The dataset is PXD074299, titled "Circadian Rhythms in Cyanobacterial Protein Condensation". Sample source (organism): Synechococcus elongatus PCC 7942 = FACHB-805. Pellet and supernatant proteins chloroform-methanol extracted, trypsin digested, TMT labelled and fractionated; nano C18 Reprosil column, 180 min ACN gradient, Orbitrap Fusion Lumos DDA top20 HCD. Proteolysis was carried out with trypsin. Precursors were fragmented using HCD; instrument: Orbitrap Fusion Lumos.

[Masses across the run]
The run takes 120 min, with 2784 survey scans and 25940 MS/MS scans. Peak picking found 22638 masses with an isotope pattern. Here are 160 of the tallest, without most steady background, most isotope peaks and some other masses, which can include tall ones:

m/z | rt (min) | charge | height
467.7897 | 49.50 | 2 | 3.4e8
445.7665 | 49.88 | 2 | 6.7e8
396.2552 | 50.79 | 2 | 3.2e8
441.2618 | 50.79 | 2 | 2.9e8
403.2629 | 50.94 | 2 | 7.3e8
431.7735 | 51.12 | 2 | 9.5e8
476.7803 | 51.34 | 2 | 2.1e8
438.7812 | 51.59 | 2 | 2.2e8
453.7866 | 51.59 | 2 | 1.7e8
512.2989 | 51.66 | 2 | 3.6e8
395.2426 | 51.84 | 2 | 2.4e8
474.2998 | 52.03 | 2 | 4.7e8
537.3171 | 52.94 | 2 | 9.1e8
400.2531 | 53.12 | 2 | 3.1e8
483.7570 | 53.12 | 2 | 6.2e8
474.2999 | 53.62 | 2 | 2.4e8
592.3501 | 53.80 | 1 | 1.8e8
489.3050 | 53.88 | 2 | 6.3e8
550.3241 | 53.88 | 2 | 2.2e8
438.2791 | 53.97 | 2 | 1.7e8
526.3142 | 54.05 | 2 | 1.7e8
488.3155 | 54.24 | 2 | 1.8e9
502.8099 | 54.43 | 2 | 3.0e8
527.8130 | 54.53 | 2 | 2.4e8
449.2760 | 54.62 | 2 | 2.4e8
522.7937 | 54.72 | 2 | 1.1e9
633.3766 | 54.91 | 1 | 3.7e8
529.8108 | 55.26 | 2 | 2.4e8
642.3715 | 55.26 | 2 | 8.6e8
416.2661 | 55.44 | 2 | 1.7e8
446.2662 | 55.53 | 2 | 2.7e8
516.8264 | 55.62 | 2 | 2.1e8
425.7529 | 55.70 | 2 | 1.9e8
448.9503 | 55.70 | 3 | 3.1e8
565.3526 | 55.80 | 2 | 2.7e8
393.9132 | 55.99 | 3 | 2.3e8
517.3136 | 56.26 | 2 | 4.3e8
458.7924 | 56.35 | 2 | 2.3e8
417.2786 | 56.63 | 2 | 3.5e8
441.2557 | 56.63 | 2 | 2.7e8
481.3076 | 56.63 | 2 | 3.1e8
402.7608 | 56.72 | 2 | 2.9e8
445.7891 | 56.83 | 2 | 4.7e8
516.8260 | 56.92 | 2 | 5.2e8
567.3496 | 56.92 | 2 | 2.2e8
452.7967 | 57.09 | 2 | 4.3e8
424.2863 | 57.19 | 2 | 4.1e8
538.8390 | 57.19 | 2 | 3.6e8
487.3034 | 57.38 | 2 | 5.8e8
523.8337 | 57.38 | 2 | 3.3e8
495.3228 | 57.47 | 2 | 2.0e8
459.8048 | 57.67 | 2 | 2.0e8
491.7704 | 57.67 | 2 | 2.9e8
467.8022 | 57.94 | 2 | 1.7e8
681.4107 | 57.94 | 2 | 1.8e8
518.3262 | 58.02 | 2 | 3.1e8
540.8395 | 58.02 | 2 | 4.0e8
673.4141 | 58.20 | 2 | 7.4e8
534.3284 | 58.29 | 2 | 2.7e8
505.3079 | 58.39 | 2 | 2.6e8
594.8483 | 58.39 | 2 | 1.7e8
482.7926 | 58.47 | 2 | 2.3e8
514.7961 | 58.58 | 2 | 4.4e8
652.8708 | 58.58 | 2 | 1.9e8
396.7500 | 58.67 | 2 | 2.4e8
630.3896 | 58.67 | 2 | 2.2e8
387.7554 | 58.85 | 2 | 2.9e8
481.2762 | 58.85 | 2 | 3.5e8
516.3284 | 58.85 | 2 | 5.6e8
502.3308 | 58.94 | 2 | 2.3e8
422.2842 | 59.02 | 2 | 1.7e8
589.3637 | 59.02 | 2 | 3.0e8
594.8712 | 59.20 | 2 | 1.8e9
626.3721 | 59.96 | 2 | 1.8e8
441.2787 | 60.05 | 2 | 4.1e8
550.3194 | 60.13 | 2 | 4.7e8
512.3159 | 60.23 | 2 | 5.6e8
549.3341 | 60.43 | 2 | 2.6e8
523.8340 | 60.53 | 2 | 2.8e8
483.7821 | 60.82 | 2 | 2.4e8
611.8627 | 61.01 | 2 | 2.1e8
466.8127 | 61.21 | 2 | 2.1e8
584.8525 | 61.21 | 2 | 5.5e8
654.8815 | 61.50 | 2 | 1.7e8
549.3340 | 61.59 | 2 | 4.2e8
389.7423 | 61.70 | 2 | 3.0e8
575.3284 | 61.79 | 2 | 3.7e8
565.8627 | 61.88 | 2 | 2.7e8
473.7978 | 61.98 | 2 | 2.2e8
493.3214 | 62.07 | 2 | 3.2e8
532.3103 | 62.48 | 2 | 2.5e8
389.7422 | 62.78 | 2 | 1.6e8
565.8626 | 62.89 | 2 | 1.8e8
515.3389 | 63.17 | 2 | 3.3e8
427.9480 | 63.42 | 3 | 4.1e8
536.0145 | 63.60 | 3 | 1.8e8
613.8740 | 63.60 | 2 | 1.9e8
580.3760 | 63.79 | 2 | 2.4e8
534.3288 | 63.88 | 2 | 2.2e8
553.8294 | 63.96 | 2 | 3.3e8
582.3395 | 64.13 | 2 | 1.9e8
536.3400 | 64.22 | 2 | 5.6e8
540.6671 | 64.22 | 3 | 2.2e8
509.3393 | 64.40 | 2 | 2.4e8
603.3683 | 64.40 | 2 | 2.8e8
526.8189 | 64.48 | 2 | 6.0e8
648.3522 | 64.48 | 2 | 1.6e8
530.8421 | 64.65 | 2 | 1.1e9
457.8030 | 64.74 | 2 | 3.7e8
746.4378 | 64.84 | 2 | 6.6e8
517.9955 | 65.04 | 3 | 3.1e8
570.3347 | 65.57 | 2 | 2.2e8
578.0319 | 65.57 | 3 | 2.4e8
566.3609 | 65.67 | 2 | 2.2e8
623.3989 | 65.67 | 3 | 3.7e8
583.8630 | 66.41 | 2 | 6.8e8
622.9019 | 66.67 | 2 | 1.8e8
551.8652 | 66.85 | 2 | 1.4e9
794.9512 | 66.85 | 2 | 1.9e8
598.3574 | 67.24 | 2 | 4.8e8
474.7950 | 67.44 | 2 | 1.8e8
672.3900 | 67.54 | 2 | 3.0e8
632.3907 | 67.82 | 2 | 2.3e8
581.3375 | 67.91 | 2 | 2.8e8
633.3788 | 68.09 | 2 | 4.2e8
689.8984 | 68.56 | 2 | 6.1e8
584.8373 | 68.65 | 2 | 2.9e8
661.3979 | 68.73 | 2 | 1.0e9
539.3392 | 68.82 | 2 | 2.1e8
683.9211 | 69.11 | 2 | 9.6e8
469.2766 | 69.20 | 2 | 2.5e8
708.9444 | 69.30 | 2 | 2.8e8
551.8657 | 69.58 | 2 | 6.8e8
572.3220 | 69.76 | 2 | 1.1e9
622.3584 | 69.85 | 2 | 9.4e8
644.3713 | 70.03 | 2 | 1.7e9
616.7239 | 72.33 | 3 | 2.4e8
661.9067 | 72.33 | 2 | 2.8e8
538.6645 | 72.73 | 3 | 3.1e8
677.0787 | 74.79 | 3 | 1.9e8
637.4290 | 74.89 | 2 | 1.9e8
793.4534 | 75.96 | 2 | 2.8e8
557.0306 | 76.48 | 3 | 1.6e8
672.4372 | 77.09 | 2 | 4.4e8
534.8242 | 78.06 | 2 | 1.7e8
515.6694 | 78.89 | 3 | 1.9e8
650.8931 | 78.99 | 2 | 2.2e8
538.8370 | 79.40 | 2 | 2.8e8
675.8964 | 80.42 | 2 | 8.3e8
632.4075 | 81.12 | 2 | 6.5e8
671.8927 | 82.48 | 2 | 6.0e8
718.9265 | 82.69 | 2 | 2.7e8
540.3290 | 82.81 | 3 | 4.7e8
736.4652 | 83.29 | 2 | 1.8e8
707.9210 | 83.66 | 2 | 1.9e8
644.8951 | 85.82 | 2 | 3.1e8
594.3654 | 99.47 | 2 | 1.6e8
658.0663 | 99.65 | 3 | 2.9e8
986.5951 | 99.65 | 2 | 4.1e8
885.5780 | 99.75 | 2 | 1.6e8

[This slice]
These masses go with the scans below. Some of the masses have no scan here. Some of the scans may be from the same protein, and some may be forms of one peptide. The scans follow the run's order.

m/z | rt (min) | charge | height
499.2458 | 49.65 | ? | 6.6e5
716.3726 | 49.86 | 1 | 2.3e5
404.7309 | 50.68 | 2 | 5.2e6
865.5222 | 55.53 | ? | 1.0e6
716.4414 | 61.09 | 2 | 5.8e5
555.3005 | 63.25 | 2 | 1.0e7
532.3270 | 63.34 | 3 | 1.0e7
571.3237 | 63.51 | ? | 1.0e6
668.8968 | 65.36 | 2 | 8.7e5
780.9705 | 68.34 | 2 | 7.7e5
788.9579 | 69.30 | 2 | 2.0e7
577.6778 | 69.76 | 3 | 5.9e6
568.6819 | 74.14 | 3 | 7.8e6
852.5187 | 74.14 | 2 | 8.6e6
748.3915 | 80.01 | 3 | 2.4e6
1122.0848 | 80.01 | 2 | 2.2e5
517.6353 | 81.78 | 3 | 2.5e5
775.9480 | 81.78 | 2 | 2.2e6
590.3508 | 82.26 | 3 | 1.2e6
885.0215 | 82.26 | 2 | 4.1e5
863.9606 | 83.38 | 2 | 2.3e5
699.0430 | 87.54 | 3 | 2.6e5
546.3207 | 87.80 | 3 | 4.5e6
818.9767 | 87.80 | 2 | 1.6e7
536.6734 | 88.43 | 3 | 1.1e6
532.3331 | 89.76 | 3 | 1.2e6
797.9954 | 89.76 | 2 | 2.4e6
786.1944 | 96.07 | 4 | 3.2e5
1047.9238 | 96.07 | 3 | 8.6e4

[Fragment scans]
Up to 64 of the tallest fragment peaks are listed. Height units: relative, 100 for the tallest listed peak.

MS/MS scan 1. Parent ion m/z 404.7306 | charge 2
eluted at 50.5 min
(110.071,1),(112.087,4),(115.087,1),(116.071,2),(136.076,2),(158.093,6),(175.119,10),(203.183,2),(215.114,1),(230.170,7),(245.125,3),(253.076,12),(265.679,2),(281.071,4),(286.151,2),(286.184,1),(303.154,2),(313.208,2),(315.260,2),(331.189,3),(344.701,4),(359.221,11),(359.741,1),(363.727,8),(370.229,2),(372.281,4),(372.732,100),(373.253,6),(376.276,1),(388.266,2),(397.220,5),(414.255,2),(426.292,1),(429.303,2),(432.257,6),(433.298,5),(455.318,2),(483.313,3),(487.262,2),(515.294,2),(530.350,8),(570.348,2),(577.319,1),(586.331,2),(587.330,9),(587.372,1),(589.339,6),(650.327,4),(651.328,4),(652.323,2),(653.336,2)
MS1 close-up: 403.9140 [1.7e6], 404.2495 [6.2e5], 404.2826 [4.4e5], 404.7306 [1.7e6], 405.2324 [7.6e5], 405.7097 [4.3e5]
Marked peaks: -
Assignment: no confident match

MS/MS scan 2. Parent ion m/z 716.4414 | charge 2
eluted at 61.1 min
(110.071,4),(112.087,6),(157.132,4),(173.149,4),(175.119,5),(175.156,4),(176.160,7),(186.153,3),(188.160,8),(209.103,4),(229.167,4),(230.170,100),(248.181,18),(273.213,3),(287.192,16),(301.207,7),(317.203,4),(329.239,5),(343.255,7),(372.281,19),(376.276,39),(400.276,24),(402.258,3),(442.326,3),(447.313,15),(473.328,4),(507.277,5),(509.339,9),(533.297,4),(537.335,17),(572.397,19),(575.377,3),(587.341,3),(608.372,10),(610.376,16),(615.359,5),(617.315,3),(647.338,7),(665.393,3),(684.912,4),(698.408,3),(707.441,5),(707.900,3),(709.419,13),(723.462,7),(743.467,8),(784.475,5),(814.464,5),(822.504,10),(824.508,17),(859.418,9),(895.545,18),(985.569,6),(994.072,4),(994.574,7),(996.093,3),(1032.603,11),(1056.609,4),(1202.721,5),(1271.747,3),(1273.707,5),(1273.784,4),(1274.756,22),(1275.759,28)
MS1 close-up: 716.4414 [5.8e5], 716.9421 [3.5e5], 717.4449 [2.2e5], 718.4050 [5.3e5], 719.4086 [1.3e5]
Marked peaks: 376.276 is y1+ +K(tmt), 447.313 is y2+ +A, 610.376 is y3+ +Y, 723.462 is y4+ +I, 824.508 is y5+ +T, 895.545 is y6+ +A, 1032.603 is y7+ +H, 287.192 is b1+ +(tmt)-G, 400.276 is b2+ +I, 537.335 is b3+ +H, 608.372 is b4+ +A, 709.419 is b5+ +T, 822.504 is b6+ +I, 985.569 is b7+ +Y, 1056.609 is b8+ +A, 372.281 is a2+, 509.339 is a3+, 707.441 is precursor-H2O++, 209.103 is internal HA, 110.071 is immonium H, 230.170 is whole tag
Assignment: (tmt)-GIHATIYAK(tmt) - 99%
Source protein: N-acetyl-gamma-glutamyl-phosphate reductase (argC, Q31NA6)

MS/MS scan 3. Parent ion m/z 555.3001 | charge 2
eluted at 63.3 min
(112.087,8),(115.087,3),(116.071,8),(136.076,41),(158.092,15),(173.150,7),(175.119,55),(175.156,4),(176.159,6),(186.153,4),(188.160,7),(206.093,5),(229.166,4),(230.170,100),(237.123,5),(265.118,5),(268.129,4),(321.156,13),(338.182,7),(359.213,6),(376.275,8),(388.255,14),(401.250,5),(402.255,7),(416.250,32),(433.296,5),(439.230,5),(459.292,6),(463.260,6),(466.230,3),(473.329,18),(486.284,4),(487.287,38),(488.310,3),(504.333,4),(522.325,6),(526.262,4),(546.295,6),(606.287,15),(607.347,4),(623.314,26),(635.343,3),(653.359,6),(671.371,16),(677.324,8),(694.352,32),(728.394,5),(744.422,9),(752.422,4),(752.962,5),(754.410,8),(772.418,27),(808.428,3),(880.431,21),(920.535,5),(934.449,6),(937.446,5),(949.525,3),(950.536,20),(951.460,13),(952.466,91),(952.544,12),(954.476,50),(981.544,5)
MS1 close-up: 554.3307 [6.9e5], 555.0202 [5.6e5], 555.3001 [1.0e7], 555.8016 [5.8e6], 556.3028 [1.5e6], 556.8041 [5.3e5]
Marked peaks: 175.119 is y1+ +R, 338.182 is y2+ +Y, 439.230 is y3+ +T, 526.262 is y4+ +S, 623.314 is y5+ +P, 694.352 is y6+ +A, 416.250 is b1+ +(tmt)-W, 487.287 is b2+ +A, 671.371 is b4+ +PS, 772.418 is b5+ +T, 158.092 is y1-NH3+, 321.156 is y2-NH3+, 606.287 is y5-NH3+, 677.324 is y6-NH3+, 653.359 is b4-H2O+, 754.410 is b5-H2O+, 388.255 is a1+, 459.292 is a2+, 744.422 is a5+, 546.295 is precursor-H2O++, 237.123 is internal TY-CO, 265.118 is internal TY, 112.087 is immonium R-NH3, 136.076 is immonium Y, 230.170 is whole tag
Assignment: (tmt)-WAPSTYR - 99%
Source protein: FAD-binding PCMH-type domain-containing protein (Synpcc7942_0567, Q31QS0)

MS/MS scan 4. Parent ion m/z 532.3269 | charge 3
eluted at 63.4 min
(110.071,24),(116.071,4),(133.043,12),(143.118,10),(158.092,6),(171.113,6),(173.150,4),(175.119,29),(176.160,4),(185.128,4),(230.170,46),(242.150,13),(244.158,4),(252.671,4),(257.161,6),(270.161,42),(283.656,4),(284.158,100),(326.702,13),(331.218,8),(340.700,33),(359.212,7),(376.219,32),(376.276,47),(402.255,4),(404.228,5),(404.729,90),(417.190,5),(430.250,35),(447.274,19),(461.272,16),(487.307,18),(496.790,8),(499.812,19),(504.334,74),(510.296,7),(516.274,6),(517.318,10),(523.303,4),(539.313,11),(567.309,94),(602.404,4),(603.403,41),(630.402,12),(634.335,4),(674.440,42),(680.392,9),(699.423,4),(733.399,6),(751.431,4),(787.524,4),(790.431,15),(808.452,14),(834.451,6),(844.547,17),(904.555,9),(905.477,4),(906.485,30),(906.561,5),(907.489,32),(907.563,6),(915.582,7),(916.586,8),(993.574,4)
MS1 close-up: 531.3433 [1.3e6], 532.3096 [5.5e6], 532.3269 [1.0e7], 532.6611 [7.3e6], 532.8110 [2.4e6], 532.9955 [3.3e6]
Marked peaks: 376.276 is y1+ +K(tmt), 504.334 is y2+ +Q, 252.671 is y2++, 603.403 is y3+ +V, 674.440 is y4+ +A, 787.524 is y5+ +L, 844.547 is y6+ +G, 915.582 is y7+ +A, 359.212 is b1+ +(tmt)-E, 430.250 is b2+ +A, 567.309 is b3+ +H, 284.158 is b3++, 680.392 is b4+ +L, 340.700 is b4++, 751.431 is b5+ +A, 376.219 is b5++, 808.452 is b6+ +G, 404.729 is b6++, 461.272 is b7++ +L, 496.790 is b8++ +A, 487.307 is y2-NH3+, 244.158 is y2-NH3++, 331.218 is a1+, 402.255 is a2+, 539.313 is a3+, 143.118 is internal GL-CO, 171.113 is internal GL, 185.128 is internal LA, 242.150 is internal LAG, 110.071 is immonium H, 230.170 is whole tag, 916.586 is y7+ 13C
Assignment: (tmt)-EAHLAGLAVQK(tmt) - 99%
Source protein: YCII-related domain-containing protein (Synpcc7942_0544, Q31QU3)

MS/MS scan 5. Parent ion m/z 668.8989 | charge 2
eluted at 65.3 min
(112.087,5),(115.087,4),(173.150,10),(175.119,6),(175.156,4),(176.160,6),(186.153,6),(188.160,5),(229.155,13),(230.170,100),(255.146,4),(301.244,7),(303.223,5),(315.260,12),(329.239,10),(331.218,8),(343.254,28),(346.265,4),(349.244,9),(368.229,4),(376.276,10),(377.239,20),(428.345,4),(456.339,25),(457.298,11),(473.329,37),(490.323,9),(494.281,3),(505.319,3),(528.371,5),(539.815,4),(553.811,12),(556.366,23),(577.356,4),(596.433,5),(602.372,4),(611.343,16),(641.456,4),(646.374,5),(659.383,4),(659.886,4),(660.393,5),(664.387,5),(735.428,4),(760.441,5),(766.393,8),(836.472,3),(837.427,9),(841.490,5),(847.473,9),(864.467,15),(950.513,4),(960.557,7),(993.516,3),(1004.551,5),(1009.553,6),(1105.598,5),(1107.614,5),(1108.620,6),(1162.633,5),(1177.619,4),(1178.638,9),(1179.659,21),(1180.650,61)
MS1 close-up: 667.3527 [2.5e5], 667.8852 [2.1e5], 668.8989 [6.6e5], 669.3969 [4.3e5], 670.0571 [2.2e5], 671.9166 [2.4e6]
Marked peaks: 376.276 is y1+ +K(tmt), 473.329 is y2+ +P, 602.372 is y3+ +E, 760.441 is y5+ +SA, 847.473 is y6+ +S, 960.557 is y7+ +I, 377.239 is b1+ +(tmt)-F, 490.323 is b2+ +I, 577.356 is b3+ +S, 664.387 is b4+ +S, 735.428 is b5+ +A, 864.467 is b6+ +E, 646.374 is b4-H2O+, 349.244 is a1+, 836.472 is a6+, 659.886 is precursor-H2O++, 230.170 is whole tag, 660.393 is precursor-H2O++ 13C
Assignment: (tmt)-FISSAEPK(tmt) - 99%
Source protein: Methylenetetrahydrofolate--tRNA-(uracil-5-)-methyltransferase TrmFO (trmFO, Q31NM4)

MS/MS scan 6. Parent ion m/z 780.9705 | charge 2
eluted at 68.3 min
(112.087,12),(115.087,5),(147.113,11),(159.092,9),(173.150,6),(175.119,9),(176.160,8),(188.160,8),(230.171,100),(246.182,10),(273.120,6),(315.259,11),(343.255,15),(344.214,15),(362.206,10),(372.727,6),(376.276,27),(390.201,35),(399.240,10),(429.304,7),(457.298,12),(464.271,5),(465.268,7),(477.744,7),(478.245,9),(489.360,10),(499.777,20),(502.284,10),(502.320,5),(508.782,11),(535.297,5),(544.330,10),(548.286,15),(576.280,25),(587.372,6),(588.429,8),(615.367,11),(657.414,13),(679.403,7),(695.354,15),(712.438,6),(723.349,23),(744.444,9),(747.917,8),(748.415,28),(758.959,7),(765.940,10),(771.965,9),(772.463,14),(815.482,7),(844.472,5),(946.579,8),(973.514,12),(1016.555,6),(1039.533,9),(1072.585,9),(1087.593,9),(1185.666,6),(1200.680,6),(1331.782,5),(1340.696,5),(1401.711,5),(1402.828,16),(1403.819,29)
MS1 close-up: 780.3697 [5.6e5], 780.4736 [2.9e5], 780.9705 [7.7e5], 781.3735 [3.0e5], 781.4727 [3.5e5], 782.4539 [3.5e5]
Marked peaks: 376.276 is y1+ +K(tmt), 489.360 is y2+ +L, 588.429 is y3+ +V, 946.579 is y6+ +TQE, 502.284 is b3+ +(tmt)-GTN, 615.367 is b4+ +L, 844.472 is b6+ +TQ, 973.514 is b7+ +E, 1072.585 is b8+ +V, 1185.666 is b9+ +L, 587.372 is a4+, 771.965 is precursor-H2O++, 772.463 is precursor-NH3++, 230.171 is whole tag
Assignment: (tmt)-GTNLTQEVLK(tmt) - 99%
Source protein: Glycosyltransferase (Synpcc7942_1901, Q31LY8)

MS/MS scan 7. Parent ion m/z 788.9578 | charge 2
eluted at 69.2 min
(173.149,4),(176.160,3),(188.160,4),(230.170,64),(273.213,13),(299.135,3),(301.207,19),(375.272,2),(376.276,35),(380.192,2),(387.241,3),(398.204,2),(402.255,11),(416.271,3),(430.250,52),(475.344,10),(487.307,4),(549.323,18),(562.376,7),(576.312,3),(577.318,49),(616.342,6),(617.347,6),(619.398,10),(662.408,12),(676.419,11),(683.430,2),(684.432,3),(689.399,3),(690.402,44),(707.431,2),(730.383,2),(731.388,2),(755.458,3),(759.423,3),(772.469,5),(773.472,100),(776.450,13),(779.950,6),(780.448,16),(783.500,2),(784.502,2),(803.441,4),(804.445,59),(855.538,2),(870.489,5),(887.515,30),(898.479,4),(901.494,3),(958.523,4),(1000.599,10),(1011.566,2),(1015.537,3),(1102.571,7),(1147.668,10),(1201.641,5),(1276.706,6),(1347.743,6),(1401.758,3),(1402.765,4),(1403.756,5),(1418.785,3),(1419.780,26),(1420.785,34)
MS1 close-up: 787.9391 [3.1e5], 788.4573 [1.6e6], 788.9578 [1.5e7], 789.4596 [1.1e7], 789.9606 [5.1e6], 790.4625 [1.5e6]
Marked peaks: 376.276 is y1+ +K(tmt), 475.344 is y2+ +V, 562.376 is y3+ +S, 619.398 is y4+ +G, 676.419 is y5+ +G, 773.472 is y6+ +P, 387.241 is y6++, 887.515 is y7+ +N, 1000.599 is y8+ +L, 1147.668 is y9+ +F, 1276.706 is y10+ +E, 301.207 is b1+ +(tmt)-A, 430.250 is b2+ +E, 577.318 is b3+ +F, 690.402 is b4+ +L, 804.445 is b5+ +N, 901.494 is b6+ +P, 958.523 is b7+ +G, 1015.537 is b8+ +G, 1102.571 is b9+ +S, 1201.641 is b10+ +V, 755.458 is y6-H2O+, 870.489 is y7-NH3+, 273.213 is a1+, 402.255 is a2+, 549.323 is a3+, 662.408 is a4+, 776.450 is a5+, 779.950 is precursor-H2O++, 780.448 is precursor-NH3++, 299.135 is internal PGGS, 398.204 is internal PGGSV, 230.170 is whole tag
Assignment: (tmt)-AEFLNPGGSVK(tmt) - 99%
Source protein: cysteine synthase (Synpcc7942_0171, Q31RW6)

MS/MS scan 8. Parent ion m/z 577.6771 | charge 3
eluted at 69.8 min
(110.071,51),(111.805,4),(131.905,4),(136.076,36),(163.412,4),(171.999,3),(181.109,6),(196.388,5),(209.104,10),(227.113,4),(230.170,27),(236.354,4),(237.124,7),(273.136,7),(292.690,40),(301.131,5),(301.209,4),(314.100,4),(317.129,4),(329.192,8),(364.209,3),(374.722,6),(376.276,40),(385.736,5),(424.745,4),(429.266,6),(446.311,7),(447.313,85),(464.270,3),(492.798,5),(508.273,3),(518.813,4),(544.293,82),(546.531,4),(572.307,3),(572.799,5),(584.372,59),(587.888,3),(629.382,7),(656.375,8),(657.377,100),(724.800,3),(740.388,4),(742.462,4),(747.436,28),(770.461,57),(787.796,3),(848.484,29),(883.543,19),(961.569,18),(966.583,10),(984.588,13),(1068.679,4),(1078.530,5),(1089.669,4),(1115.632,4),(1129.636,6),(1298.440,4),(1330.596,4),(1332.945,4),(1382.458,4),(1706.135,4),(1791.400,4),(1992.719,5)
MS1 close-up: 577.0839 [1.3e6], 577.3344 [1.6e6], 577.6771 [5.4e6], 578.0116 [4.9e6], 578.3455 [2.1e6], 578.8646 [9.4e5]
Marked peaks: 376.276 is y1+ +K(tmt), 447.313 is y2+ +A, 584.372 is y3+ +H, 292.690 is y3++, 747.436 is y4+ +Y, 848.484 is y5+ +T, 424.745 is y5++, 961.569 is y6+ +L, 301.209 is b1+ +(tmt)-A, 429.266 is b3+ +GA, 544.293 is b4+ +D, 657.377 is b5+ +L, 770.461 is b6+ +I, 883.543 is b7+ +L, 984.588 is b8+ +T, 966.583 is b8-H2O+, 1129.636 is b9-H2O+, 629.382 is a5+, 742.462 is a6+, 181.109 is internal HA-CO, 209.104 is internal HA, 273.136 is internal YH-CO, 301.131 is internal YH, 110.071 is immonium H, 136.076 is immonium Y, 230.170 is whole tag
Assignment: (tmt)-AGADLILTYHAK(tmt) - 99%
Source protein: Delta-aminolevulinic acid dehydratase (hemB, P43087)

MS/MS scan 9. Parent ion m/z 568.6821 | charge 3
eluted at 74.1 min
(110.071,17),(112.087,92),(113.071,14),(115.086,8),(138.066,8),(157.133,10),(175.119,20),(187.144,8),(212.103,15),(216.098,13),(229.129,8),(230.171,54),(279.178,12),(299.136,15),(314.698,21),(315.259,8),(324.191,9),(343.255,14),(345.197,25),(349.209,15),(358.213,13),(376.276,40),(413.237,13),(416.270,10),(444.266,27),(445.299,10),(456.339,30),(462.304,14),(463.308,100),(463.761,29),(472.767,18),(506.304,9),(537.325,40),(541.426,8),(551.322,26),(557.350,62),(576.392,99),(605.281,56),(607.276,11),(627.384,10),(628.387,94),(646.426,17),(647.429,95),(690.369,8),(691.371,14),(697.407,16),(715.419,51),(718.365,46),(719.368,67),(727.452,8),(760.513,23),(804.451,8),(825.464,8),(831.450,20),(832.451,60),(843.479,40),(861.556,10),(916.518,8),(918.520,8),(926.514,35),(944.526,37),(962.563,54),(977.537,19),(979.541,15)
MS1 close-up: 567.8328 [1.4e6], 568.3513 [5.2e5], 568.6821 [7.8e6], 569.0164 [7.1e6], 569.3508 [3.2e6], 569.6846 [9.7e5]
Marked peaks: 376.276 is y1+ +K(tmt), 463.308 is y2+ +S, 576.392 is y3+ +L, 647.429 is y4+ +A, 760.513 is y5+ +L, 861.556 is y6+ +T, 345.197 is b1+ +(tmt)-D, 444.266 is b2+ +V, 557.350 is b3+ +L, 628.387 is b4+ +A, 715.419 is b5+ +S, 843.479 is b6+ +Q, 944.526 is b7+ +T, 445.299 is y2-H2O+, 697.407 is b5-H2O+, 825.464 is b6-H2O+, 926.514 is b7-H2O+, 416.270 is a2+, 916.518 is a7+, 216.098 is internal SQ, 230.171 is whole tag
Assignment: (tmt)-DVLASQTLALSK(tmt) - 99%
Source protein: 3-isopropylmalate dehydratase large subunit (leuC, Q31LZ1)

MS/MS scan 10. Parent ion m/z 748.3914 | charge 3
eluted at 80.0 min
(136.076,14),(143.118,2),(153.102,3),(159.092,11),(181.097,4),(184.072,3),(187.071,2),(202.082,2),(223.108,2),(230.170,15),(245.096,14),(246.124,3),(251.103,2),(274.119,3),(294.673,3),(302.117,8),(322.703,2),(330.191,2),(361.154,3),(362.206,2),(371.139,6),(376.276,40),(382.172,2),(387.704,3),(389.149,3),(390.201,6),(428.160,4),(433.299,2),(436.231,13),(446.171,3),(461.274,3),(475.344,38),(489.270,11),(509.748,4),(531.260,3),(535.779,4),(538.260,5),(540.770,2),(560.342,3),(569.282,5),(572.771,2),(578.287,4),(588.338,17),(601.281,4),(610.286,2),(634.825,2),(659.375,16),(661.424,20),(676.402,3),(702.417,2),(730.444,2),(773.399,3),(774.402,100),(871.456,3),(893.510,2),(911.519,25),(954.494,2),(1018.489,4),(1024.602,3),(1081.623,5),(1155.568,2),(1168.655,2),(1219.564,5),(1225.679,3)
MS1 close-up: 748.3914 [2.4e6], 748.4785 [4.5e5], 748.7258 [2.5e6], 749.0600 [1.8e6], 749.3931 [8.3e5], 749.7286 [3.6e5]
Marked peaks: 376.276 is y1+ +K(tmt), 475.344 is y2+ +V, 661.424 is y3+ +W, 911.519 is y5+ +YS, 1024.602 is y6+ +L, 1081.623 is y7+ +G, 1168.655 is y8+ +S, 1225.679 is y9+ +G, 390.201 is b1+ +(tmt)-C(cam), 489.270 is b2+ +V, 588.338 is b3+ +V, 659.375 is b4+ +A, 774.402 is b5+ +D, 871.456 is b6+ +P, 1018.489 is b7+ +M(ox), 1219.564 is b10+ +GSG, 322.703 is y3-NH3++, 730.444 is y4-H2O+, 893.510 is y5-H2O+, 954.494 is b7-CH4SO+, 1155.568 is b10-CH4SO+, 362.206 is a1+, 461.274 is a2+, 560.342 is a3+, 184.072 is internal GSG-H2O, 187.071 is internal AD, 202.082 is internal GSG, 223.108 is internal YS-CO, 245.096 is internal PM(ox), 246.124 is internal SW-CO, 251.103 is internal YS, 274.119 is internal SW, 302.117 is internal PM(ox)G, 389.149 is internal PM(ox)GS, 446.171 is internal PM(ox)GSG, 136.076 is immonium Y, 159.092 is immonium W, 230.170 is whole tag
Assignment: (tmt)-C(cam)VVADPM(ox)GSGLYSWVK(tmt) - 99%
Source protein: cysteine synthase (Synpcc7942_0171, Q31RW6)

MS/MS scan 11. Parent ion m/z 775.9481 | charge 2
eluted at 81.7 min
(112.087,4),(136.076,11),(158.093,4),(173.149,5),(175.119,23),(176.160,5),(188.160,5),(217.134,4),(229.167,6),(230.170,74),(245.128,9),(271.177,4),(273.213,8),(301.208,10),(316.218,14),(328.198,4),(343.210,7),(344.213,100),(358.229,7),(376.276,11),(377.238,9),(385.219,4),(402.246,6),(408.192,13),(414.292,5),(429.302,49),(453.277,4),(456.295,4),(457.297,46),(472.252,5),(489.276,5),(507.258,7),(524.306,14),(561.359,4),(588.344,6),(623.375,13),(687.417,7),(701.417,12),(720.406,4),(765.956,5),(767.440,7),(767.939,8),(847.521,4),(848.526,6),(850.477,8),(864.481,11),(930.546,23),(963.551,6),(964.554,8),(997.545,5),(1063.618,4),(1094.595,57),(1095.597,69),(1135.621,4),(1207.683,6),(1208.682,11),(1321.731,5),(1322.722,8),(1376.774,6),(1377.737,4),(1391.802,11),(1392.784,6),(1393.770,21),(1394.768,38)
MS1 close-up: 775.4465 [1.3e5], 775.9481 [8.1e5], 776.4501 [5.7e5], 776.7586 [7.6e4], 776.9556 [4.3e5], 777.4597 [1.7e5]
Marked peaks: 175.119 is y1+ +R, 402.246 is y4+ +GGL, 489.276 is y5+ +S, 588.344 is y6+ +V, 687.417 is y7+ +V, 850.477 is y8+ +Y, 997.545 is y9+ +F, 1094.595 is y10+ +P, 1207.683 is y11+ +I, 344.213 is b1+ +(tmt)-N, 457.297 is b2+ +I, 701.417 is b4+ +PF, 864.481 is b5+ +Y, 963.551 is b6+ +V, 1376.774 is b11+, 158.093 is y1-NH3+, 271.177 is y2-NH3+, 328.198 is y3-NH3+, 385.219 is y4-NH3+, 472.252 is y5-NH3+, 316.218 is a1+, 429.302 is a2+, 767.440 is precursor-NH3++, 217.134 is internal PF-CO, 245.128 is internal PF, 408.192 is internal PFY, 507.258 is internal PFYV, 112.087 is immonium R-NH3, 136.076 is immonium Y, 230.170 is whole tag, 767.939 is precursor-NH3++ 13C, 1095.597 is y10+ 13C
Assignment: (tmt)-NIPFYVVSGGLR - 99%
Source protein: 2-hydroxy-3-keto-5-methylthiopentenyl-1-phosphate phosphatase (Synpcc7942_0510, Q31QX7)

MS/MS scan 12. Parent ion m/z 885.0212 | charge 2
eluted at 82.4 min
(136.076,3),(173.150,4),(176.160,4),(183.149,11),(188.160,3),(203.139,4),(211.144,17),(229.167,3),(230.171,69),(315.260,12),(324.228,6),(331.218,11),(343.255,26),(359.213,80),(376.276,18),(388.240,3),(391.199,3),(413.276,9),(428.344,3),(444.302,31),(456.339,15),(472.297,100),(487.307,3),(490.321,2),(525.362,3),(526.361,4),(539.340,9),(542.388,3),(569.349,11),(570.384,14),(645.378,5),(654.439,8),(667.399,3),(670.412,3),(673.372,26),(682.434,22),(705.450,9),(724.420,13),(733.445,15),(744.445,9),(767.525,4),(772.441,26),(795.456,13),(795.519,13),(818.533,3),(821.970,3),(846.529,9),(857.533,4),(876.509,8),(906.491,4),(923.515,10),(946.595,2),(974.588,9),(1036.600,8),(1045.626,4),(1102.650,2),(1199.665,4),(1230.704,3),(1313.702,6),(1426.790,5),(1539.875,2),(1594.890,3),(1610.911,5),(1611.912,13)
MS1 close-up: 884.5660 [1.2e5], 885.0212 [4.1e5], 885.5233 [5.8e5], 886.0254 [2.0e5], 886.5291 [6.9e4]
Marked peaks: 376.276 is y1+ +K(tmt), 539.340 is y2+ +Y, 667.399 is y3+ +Q, 724.420 is y4+ +G, 795.456 is y5+ +A, 923.515 is y6+ +Q, 1036.600 is y7+ +L, 1199.665 is y8+ +Y, 1313.702 is y9+ +N, 1426.790 is y10+ +L, 343.255 is b1+ +(tmt)-L, 456.339 is b2+ +L, 570.384 is b3+ +N, 733.445 is b4+ +Y, 846.529 is b5+ +L, 974.588 is b6+ +Q, 1045.626 is b7+ +A, 1102.650 is b8+ +G, 1230.704 is b9+ +Q, 906.491 is y6-NH3+, 315.260 is a1+, 428.344 is a2+, 542.388 is a3+, 705.450 is a4+, 818.533 is a5+, 946.595 is a6+, 876.509 is precursor-NH3++, 391.199 is internal LNY, 136.076 is immonium Y, 230.171 is whole tag
Assignment: (tmt)-LLNYLQAGQYK(tmt) - 99%
Source protein: histidine kinase (Synpcc7942_2282, Q31KV7)

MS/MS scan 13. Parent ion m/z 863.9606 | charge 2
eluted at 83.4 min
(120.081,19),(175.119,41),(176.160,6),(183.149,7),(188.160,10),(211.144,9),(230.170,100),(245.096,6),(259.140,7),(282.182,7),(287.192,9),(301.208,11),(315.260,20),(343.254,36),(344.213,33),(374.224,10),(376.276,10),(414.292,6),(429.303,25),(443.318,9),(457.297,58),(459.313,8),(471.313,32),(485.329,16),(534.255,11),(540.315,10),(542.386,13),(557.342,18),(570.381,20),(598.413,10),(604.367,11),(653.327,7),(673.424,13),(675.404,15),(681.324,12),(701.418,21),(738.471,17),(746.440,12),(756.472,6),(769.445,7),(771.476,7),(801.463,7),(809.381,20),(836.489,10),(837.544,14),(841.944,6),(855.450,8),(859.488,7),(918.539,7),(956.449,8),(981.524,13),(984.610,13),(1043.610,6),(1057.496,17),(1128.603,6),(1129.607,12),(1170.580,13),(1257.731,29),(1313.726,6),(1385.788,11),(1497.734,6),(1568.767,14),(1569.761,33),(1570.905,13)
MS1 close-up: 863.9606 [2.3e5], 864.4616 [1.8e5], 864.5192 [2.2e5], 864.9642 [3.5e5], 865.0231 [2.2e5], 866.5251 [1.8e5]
Marked peaks: 175.119 is y1+ +R, 557.342 is y5+, 771.476 is y7+ +TL, 918.539 is y8+ +F, 287.192 is b1+ +(tmt)-G, 374.224 is b2+ +S, 534.255 is b3+ +C(cam), 681.324 is b4+ +F, 809.381 is b5+ +Q, 956.449 is b6+ +F, 1057.496 is b7+ +T, 1170.580 is b8+ +L, 259.140 is y2-NH3+, 540.315 is y5-NH3+, 653.327 is a4+, 855.450 is precursor-NH3++, 282.182 is internal PLA, 120.081 is immonium F, 230.170 is whole tag
Assignment: (tmt)-GSC(cam)FQFTLPLATR - 99%
Source protein: histidine kinase (Synpcc7942_2282, Q31KV7)
Likely interfering peptide: (tmt)-LQPYQLAQLGLVR (2+, m/z 864.52): 471.313 is b2+, 756.472 is y7+, 859.488 is b5+, 1043.610 is b7+, 1257.731 is y11+, 1385.788 is y12+

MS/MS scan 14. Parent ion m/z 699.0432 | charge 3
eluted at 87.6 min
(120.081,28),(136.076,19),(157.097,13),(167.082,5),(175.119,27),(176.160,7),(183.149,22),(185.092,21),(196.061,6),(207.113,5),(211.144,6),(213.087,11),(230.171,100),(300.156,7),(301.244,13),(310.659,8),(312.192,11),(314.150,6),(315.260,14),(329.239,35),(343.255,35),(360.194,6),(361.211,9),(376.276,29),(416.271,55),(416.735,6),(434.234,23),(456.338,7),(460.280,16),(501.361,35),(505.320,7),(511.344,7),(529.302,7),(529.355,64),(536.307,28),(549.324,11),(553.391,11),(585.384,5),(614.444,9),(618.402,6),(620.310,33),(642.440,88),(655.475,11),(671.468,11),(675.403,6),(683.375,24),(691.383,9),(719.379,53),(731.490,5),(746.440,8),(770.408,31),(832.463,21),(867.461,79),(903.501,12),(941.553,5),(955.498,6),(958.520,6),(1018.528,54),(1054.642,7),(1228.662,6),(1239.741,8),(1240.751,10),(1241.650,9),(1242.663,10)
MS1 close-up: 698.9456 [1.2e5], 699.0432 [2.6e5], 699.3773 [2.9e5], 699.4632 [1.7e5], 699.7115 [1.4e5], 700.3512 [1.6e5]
Marked peaks: 376.276 is y1+ +K(tmt), 536.307 is y2+ +C(cam), 683.375 is y3+ +F, 770.408 is y4+ +S, 867.461 is y5+ +P, 434.234 is y5++, 361.211 is b1+ +(tmt)-M, 460.280 is b2+ +V, 620.310 is b3+ +C(cam), 719.379 is b4+ +V, 832.463 is b5+ +L, 903.501 is b6+ +A, 1018.528 is b7+ +D, 1228.662 is b9+ +PI, 691.383 is a4+, 300.156 is internal LAD, 120.081 is immonium F, 230.171 is whole tag
Assignment: (tmt)-MVC(cam)VLADPIPSFC(cam)K(tmt) - 99%
Source protein: FAD-binding PCMH-type domain-containing protein (Synpcc7942_0567, Q31QS0)

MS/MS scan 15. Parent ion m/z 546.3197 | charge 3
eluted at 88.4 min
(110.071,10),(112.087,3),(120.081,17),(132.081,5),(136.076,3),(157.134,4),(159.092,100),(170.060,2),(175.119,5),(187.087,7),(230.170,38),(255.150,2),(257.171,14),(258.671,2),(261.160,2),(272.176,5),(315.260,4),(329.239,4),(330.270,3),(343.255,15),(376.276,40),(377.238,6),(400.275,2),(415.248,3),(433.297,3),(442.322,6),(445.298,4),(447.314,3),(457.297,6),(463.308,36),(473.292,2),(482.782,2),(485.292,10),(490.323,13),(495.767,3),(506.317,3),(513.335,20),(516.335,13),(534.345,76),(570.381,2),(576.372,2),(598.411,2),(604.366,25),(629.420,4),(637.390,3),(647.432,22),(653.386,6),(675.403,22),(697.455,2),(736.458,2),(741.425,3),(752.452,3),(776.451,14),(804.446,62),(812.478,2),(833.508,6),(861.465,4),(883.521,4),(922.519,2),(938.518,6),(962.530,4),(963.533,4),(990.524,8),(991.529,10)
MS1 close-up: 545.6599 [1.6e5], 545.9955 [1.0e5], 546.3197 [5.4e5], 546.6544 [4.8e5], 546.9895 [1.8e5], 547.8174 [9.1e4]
Marked peaks: 376.276 is y1+ +K(tmt), 463.308 is y2+ +S, 534.345 is y3+ +A, 647.432 is y4+ +L, 833.508 is y5+ +W, 343.255 is b1+ +(tmt)-L, 490.323 is b2+ +F, 604.366 is b3+ +N, 675.403 is b4+ +A, 804.446 is b5+ +E, 990.524 is b6+ +W, 445.298 is y2-H2O+, 516.335 is y3-H2O+, 258.671 is y3-H2O++, 629.420 is y4-H2O+, 315.260 is a1+, 576.372 is a3+, 776.451 is a5+, 962.530 is a6+, 120.081 is immonium F, 159.092 is immonium W, 230.170 is whole tag, 963.533 is a6+ 13C, 991.529 is b6+ 13C
Assignment: (tmt)-LFNAEWLASK(tmt) - 99%
Source protein: cysteine synthase (Synpcc7942_0171, Q31RW6)

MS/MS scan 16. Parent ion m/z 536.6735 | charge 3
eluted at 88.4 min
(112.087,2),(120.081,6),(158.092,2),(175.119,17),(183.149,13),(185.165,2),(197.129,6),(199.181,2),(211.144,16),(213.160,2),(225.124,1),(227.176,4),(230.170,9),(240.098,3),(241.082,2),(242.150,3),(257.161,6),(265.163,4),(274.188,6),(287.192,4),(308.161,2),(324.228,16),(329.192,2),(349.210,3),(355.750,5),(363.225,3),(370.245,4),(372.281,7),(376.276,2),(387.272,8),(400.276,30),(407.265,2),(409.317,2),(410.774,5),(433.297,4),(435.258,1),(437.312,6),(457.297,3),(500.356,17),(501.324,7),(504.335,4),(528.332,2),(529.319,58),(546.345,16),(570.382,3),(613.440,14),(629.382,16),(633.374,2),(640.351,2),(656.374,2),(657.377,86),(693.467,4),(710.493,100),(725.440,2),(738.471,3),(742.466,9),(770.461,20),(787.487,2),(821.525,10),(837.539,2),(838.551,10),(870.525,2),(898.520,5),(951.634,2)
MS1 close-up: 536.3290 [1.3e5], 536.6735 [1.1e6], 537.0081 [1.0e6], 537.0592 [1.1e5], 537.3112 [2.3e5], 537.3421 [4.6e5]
Marked peaks: 175.119 is y1+ +R, 274.188 is y2+ +V, 387.272 is y3+ +L, 500.356 is y4+ +L, 613.440 is y5+ +L, 710.493 is y6+ +P, 355.750 is y6++, 838.551 is y7+ +Q, 951.634 is y8+ +L, 287.192 is b1+ +(tmt)-G, 400.276 is b2+ +L, 529.319 is b3+ +E, 657.377 is b4+ +Q, 770.461 is b5+ +L, 898.520 is b6+ +Q, 158.092 is y1-NH3+, 257.161 is y2-NH3+, 370.245 is y3-NH3+, 693.467 is y6-NH3+, 821.525 is y7-NH3+, 640.351 is b4-NH3+, 372.281 is a2+, 501.324 is a3+, 629.382 is a4+, 742.466 is a5+, 870.525 is a6+, 183.149 is internal PL-CO, 185.165 is internal LV-CO, 199.181 is internal LL-CO, 211.144 is internal PL, 213.160 is internal LV, 227.176 is internal LL, 242.150 is internal QL, 324.228 is internal PLL, 437.312 is internal PLLL, 112.087 is immonium R-NH3, 230.170 is whole tag
Assignment: (tmt)-GLEQLQPLLLVR - 99%
Source protein: Type IV pilus assembly protein PilO (Synpcc7942_2451, Q31KD8)
Likely interfering peptide: (tmt)-LNIPAVFVSGGPMEAGK(tmt) (4+, m/z 537.06): 376.276 is y1+, 433.297 is y2+, 457.297 is b2+, 504.335 is y3+, 570.382 is b3+, 633.374 is y4+, 738.471 is b5+, 837.539 is b6+

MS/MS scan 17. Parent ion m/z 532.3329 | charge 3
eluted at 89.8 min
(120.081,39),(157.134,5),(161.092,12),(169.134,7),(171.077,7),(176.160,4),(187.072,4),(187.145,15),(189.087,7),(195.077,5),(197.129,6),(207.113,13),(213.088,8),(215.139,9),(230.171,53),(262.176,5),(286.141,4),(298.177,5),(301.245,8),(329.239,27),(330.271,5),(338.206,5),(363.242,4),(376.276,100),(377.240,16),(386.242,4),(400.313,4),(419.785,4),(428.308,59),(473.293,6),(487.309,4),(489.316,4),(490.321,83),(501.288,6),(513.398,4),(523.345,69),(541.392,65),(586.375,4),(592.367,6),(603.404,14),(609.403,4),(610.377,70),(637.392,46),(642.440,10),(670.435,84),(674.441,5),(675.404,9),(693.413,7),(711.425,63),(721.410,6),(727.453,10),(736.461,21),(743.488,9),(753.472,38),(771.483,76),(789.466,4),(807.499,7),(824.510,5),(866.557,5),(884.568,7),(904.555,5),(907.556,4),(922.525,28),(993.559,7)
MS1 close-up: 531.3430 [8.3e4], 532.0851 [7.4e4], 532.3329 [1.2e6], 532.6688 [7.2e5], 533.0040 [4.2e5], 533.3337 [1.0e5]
Marked peaks: 376.276 is y1+ +K(tmt), 523.345 is y2+ +F, 262.176 is y2++, 610.377 is y3+ +S, 711.425 is y4+ +T, 824.510 is y5+ +L, 329.239 is b1+ +(tmt)-V, 428.308 is b2+ +V, 541.392 is b3+ +L, 670.435 is b4+ +E, 771.483 is b5+ +T, 884.568 is b6+ +L, 592.367 is y3-H2O+, 693.413 is y4-H2O+, 753.472 is b5-H2O+, 866.557 is b6-H2O+, 301.245 is a1+, 400.313 is a2+, 513.398 is a3+, 642.440 is a4+, 743.488 is a5+, 161.092 is internal TS-CO, 171.077 is internal TS-H2O, 187.145 is internal TL-CO, 189.087 is internal TS, 197.129 is internal TL-H2O, 215.139 is internal TL, 120.081 is immonium F, 230.171 is whole tag
Assignment: (tmt)-VVLETLTSFK(tmt) - 99%
Source protein: Delta-aminolevulinic acid dehydratase (hemB, P43087)

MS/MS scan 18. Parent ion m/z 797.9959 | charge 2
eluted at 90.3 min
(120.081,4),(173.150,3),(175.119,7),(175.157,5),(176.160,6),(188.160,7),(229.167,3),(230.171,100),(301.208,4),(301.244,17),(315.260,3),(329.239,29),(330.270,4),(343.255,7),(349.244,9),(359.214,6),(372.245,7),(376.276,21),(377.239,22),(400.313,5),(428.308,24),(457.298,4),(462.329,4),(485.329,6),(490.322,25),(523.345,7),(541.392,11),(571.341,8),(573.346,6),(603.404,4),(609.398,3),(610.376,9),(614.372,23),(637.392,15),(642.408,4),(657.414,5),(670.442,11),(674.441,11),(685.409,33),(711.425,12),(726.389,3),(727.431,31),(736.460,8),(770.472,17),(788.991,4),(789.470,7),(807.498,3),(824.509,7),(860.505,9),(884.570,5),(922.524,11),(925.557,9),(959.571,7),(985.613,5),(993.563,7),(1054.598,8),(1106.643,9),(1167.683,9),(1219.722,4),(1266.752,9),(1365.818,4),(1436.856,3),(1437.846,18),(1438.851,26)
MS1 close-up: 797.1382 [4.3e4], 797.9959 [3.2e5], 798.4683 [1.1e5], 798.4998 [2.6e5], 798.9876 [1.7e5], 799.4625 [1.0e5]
Same neutral mass as scan 17, in a different charge state. Recurring here: that scan's b2+, b3+, b6+, y1+, y2+, y3+, y4+ and y5+.
Marked peaks: 376.276 is y1+ +K(tmt), 523.345 is y2+ +F, 610.376 is y3+ +S, 711.425 is y4+ +T, 824.509 is y5+ +L, 925.557 is y6+ +T, 1054.598 is y7+ +E, 1167.683 is y8+ +L, 1266.752 is y9+ +V, 329.239 is b1+ +(tmt)-V, 428.308 is b2+ +V, 541.392 is b3+ +L, 884.570 is b6+ +ETL, 985.613 is b7+ +T, 1219.722 is b9+ +SF, 301.244 is a1+, 400.313 is a2+, 788.991 is precursor-H2O++, 120.081 is immonium F, 230.171 is whole tag
Assignment: (tmt)-VVLETLTSFK(tmt) - 99%
Source protein: Delta-aminolevulinic acid dehydratase (hemB, P43087)

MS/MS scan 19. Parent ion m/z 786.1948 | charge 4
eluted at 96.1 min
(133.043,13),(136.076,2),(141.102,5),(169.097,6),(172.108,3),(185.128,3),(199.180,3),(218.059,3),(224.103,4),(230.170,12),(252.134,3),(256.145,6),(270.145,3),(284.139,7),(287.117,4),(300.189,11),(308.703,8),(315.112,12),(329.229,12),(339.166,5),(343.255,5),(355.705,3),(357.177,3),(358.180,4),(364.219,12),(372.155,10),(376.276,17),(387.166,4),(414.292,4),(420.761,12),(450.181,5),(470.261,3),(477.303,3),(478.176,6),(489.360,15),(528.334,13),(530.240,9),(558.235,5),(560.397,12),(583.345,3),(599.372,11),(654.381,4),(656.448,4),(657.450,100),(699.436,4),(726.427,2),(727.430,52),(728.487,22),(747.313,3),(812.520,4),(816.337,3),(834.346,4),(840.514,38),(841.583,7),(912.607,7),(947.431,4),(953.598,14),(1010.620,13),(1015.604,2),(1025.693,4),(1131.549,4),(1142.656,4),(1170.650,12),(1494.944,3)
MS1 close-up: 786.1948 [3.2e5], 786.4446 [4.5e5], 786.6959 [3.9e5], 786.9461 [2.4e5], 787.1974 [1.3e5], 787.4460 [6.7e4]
Marked peaks: 376.276 is y1+ +K(tmt), 489.360 is y2+ +L, 560.397 is y3+ +A, 657.450 is y4+ +P, 329.229 is y4++, 728.487 is y5+ +A, 912.607 is y7+ +AL, 1025.693 is y8+ +L, 1494.944 is y13+, 343.255 is b1+ +(tmt)-I, 414.292 is b2+ +A, 528.334 is b3+ +N, 599.372 is b4+ +A, 727.430 is b5+ +Q, 840.514 is b6+ +L, 953.598 is b7+ +I, 1010.620 is b8+ +G, 1170.650 is b9+ +C(cam), 699.436 is a5+, 812.520 is a6+, 1142.656 is a9+, 141.102 is internal AP-CO, 169.097 is internal AP, 185.128 is internal LA, 218.059 is internal GC(cam), 252.134 is internal PTA-H2O, 270.145 is internal PTA, 315.112 is internal GC(cam)P, 357.177 is internal PTAS, 470.261 is internal PTASL, 478.176 is internal PGC(cam)Y, 583.345 is internal PTASLL, 133.043 is immonium C(cam), 136.076 is immonium Y, 230.170 is whole tag
Assignment: (tmt)-IANAQLIGC(cam)PGC(cam)YPTASLLALAPALK(tmt) - 99%
Source protein: N-acetyl-gamma-glutamyl-phosphate reductase (argC, Q31NA6)

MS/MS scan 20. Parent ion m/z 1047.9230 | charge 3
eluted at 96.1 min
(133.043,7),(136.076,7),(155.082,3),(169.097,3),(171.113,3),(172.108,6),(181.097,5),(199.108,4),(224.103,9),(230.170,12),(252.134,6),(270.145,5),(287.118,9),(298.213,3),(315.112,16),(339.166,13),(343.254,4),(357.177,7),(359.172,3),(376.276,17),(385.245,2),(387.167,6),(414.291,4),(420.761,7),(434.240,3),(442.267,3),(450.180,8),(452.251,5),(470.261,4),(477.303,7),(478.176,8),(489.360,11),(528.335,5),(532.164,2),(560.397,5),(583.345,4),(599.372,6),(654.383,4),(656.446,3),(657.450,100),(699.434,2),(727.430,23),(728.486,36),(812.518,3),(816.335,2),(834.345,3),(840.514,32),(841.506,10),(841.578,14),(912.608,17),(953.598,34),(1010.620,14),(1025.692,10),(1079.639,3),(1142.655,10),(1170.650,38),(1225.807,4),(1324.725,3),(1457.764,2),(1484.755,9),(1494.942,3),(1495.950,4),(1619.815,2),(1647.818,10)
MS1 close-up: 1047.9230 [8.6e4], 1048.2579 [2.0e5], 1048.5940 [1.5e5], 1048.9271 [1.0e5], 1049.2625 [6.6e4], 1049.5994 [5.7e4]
Same neutral mass as scan 19, at another charge and at about the same time. Shared peaks include scan 19's y1+, y2+, y3+, y4+, y5+, y7+, y8+ and y13+.
Marked peaks: 376.276 is y1+ +K(tmt), 489.360 is y2+ +L, 560.397 is y3+ +A, 657.450 is y4+ +P, 728.486 is y5+ +A, 841.578 is y6+ +L, 912.608 is y7+ +A, 1025.692 is y8+ +L, 1225.807 is y10+ +SL, 1494.942 is y13+ +PTA, 343.254 is b1+ +(tmt)-I, 414.291 is b2+ +A, 528.335 is b3+ +N, 599.372 is b4+ +A, 727.430 is b5+ +Q, 840.514 is b6+ +L, 953.598 is b7+ +I, 1010.620 is b8+ +G, 1170.650 is b9+ +C(cam), 1324.725 is b11+ +PG, 1484.755 is b12+ +C(cam), 1647.818 is b13+ +Y, 699.434 is a5+, 812.518 is a6+, 1142.655 is a9+, 1619.815 is a13+, 155.082 is internal PG, 169.097 is internal AP, 171.113 is internal IG, 181.097 is internal PT-H2O, 199.108 is internal PT, 252.134 is internal PTA-H2O, 270.145 is internal PTA, 298.213 is internal LLA, 315.112 is internal GC(cam)P, 357.177 is internal PTAS, 385.245 is internal ASLL, 470.261 is internal PTASL, 478.176 is internal PGC(cam)Y, 583.345 is internal PTASLL, 133.043 is immonium C(cam), 136.076 is immonium Y, 230.170 is whole tag, 841.506 is b6+ 13C, 1495.950 is y13+ 13C
Assignment: (tmt)-IANAQLIGC(cam)PGC(cam)YPTASLLALAPALK(tmt) - 99%
Source protein: N-acetyl-gamma-glutamyl-phosphate reductase (argC, Q31NA6)

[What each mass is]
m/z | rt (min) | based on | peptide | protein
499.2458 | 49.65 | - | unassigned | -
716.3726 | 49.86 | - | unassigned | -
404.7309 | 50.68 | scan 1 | unassigned | -
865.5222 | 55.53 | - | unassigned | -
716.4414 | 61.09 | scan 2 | (tmt)-GIHATIYAK(tmt) | argC
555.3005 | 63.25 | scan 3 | (tmt)-WAPSTYR | FAD-binding PCMH-type domain-containing protein (Q31QS0)
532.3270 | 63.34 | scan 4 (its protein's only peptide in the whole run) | (tmt)-EAHLAGLAVQK(tmt) | YCII-related domain-containing protein (Q31QU3) (rests on one peptide)
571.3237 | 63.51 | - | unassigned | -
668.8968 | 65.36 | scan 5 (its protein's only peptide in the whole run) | (tmt)-FISSAEPK(tmt) | trmFO (rests on one peptide)
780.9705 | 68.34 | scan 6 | (tmt)-GTNLTQEVLK(tmt) | Glycosyltransferase (Q31LY8)
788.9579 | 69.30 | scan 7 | (tmt)-AEFLNPGGSVK(tmt) | cysteine synthase (Q31RW6)
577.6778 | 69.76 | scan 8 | (tmt)-AGADLILTYHAK(tmt) | hemB
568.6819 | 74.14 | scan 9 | (tmt)-DVLASQTLALSK(tmt) | leuC
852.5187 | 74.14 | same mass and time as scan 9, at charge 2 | (tmt)-DVLASQTLALSK(tmt) | leuC
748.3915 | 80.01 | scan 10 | (tmt)-C(cam)VVADPM(ox)GSGLYSWVK(tmt) | cysteine synthase (Q31RW6)
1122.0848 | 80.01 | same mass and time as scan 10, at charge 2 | (tmt)-C(cam)VVADPM(ox)GSGLYSWVK(tmt) | cysteine synthase (Q31RW6)
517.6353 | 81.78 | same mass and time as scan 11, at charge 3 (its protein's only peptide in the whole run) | (tmt)-NIPFYVVSGGLR | 2-hydroxy-3-keto-5-methylthiopentenyl-1-phosphate phosphatase (Q31QX7) (rests on one peptide)
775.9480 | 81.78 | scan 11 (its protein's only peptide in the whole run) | (tmt)-NIPFYVVSGGLR | 2-hydroxy-3-keto-5-methylthiopentenyl-1-phosphate phosphatase (Q31QX7) (rests on one peptide)
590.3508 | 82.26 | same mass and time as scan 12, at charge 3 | (tmt)-LLNYLQAGQYK(tmt) | histidine kinase (Q31KV7)
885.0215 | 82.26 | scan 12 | (tmt)-LLNYLQAGQYK(tmt) | histidine kinase (Q31KV7)
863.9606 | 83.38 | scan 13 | (tmt)-GSC(cam)FQFTLPLATR | histidine kinase (Q31KV7)
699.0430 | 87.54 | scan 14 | (tmt)-MVC(cam)VLADPIPSFC(cam)K(tmt) | FAD-binding PCMH-type domain-containing protein (Q31QS0)
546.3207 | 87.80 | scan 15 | (tmt)-LFNAEWLASK(tmt) | cysteine synthase (Q31RW6)
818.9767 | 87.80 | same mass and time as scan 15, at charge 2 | (tmt)-LFNAEWLASK(tmt) | cysteine synthase (Q31RW6)
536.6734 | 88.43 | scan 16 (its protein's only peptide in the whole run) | (tmt)-GLEQLQPLLLVR | Type IV pilus assembly protein PilO (Q31KD8) (rests on one peptide)
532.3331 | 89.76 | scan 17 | (tmt)-VVLETLTSFK(tmt) | hemB
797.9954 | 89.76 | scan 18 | (tmt)-VVLETLTSFK(tmt) | hemB
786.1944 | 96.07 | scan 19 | (tmt)-IANAQLIGC(cam)PGC(cam)YPTASLLALAPALK(tmt) | argC
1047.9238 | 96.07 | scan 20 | (tmt)-IANAQLIGC(cam)PGC(cam)YPTASLLALAPALK(tmt) | argC

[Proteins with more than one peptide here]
- Scans 2, 19 and 20: 2 peptides of N-acetyl-gamma-glutamyl-phosphate reductase (argC, Q31NA6). These scans cover residues 144-169 and 246-254 of its 352 residues.
- Scans 3 and 14: 2 peptides of FAD-binding PCMH-type domain-containing protein (Synpcc7942_0567, Q31QS0). These scans cover residues 134-140 and 247-260 of its 449 residues.
- Scans 7, 10 and 15: 3 peptides of cysteine synthase (Synpcc7942_0171, Q31RW6). These scans cover residues 78-88, 245-260 and 354-363 of its 372 residues.
- Scans 8, 17 and 18: 2 peptides of Delta-aminolevulinic acid dehydratase (hemB, P43087). These scans cover residues 297-306 and 308-319 of its 326 residues.
- Scans 12 and 13: 2 peptides of histidine kinase (Synpcc7942_2282, Q31KV7). These scans cover residues 203-213 and 616-628 of its 637 residues.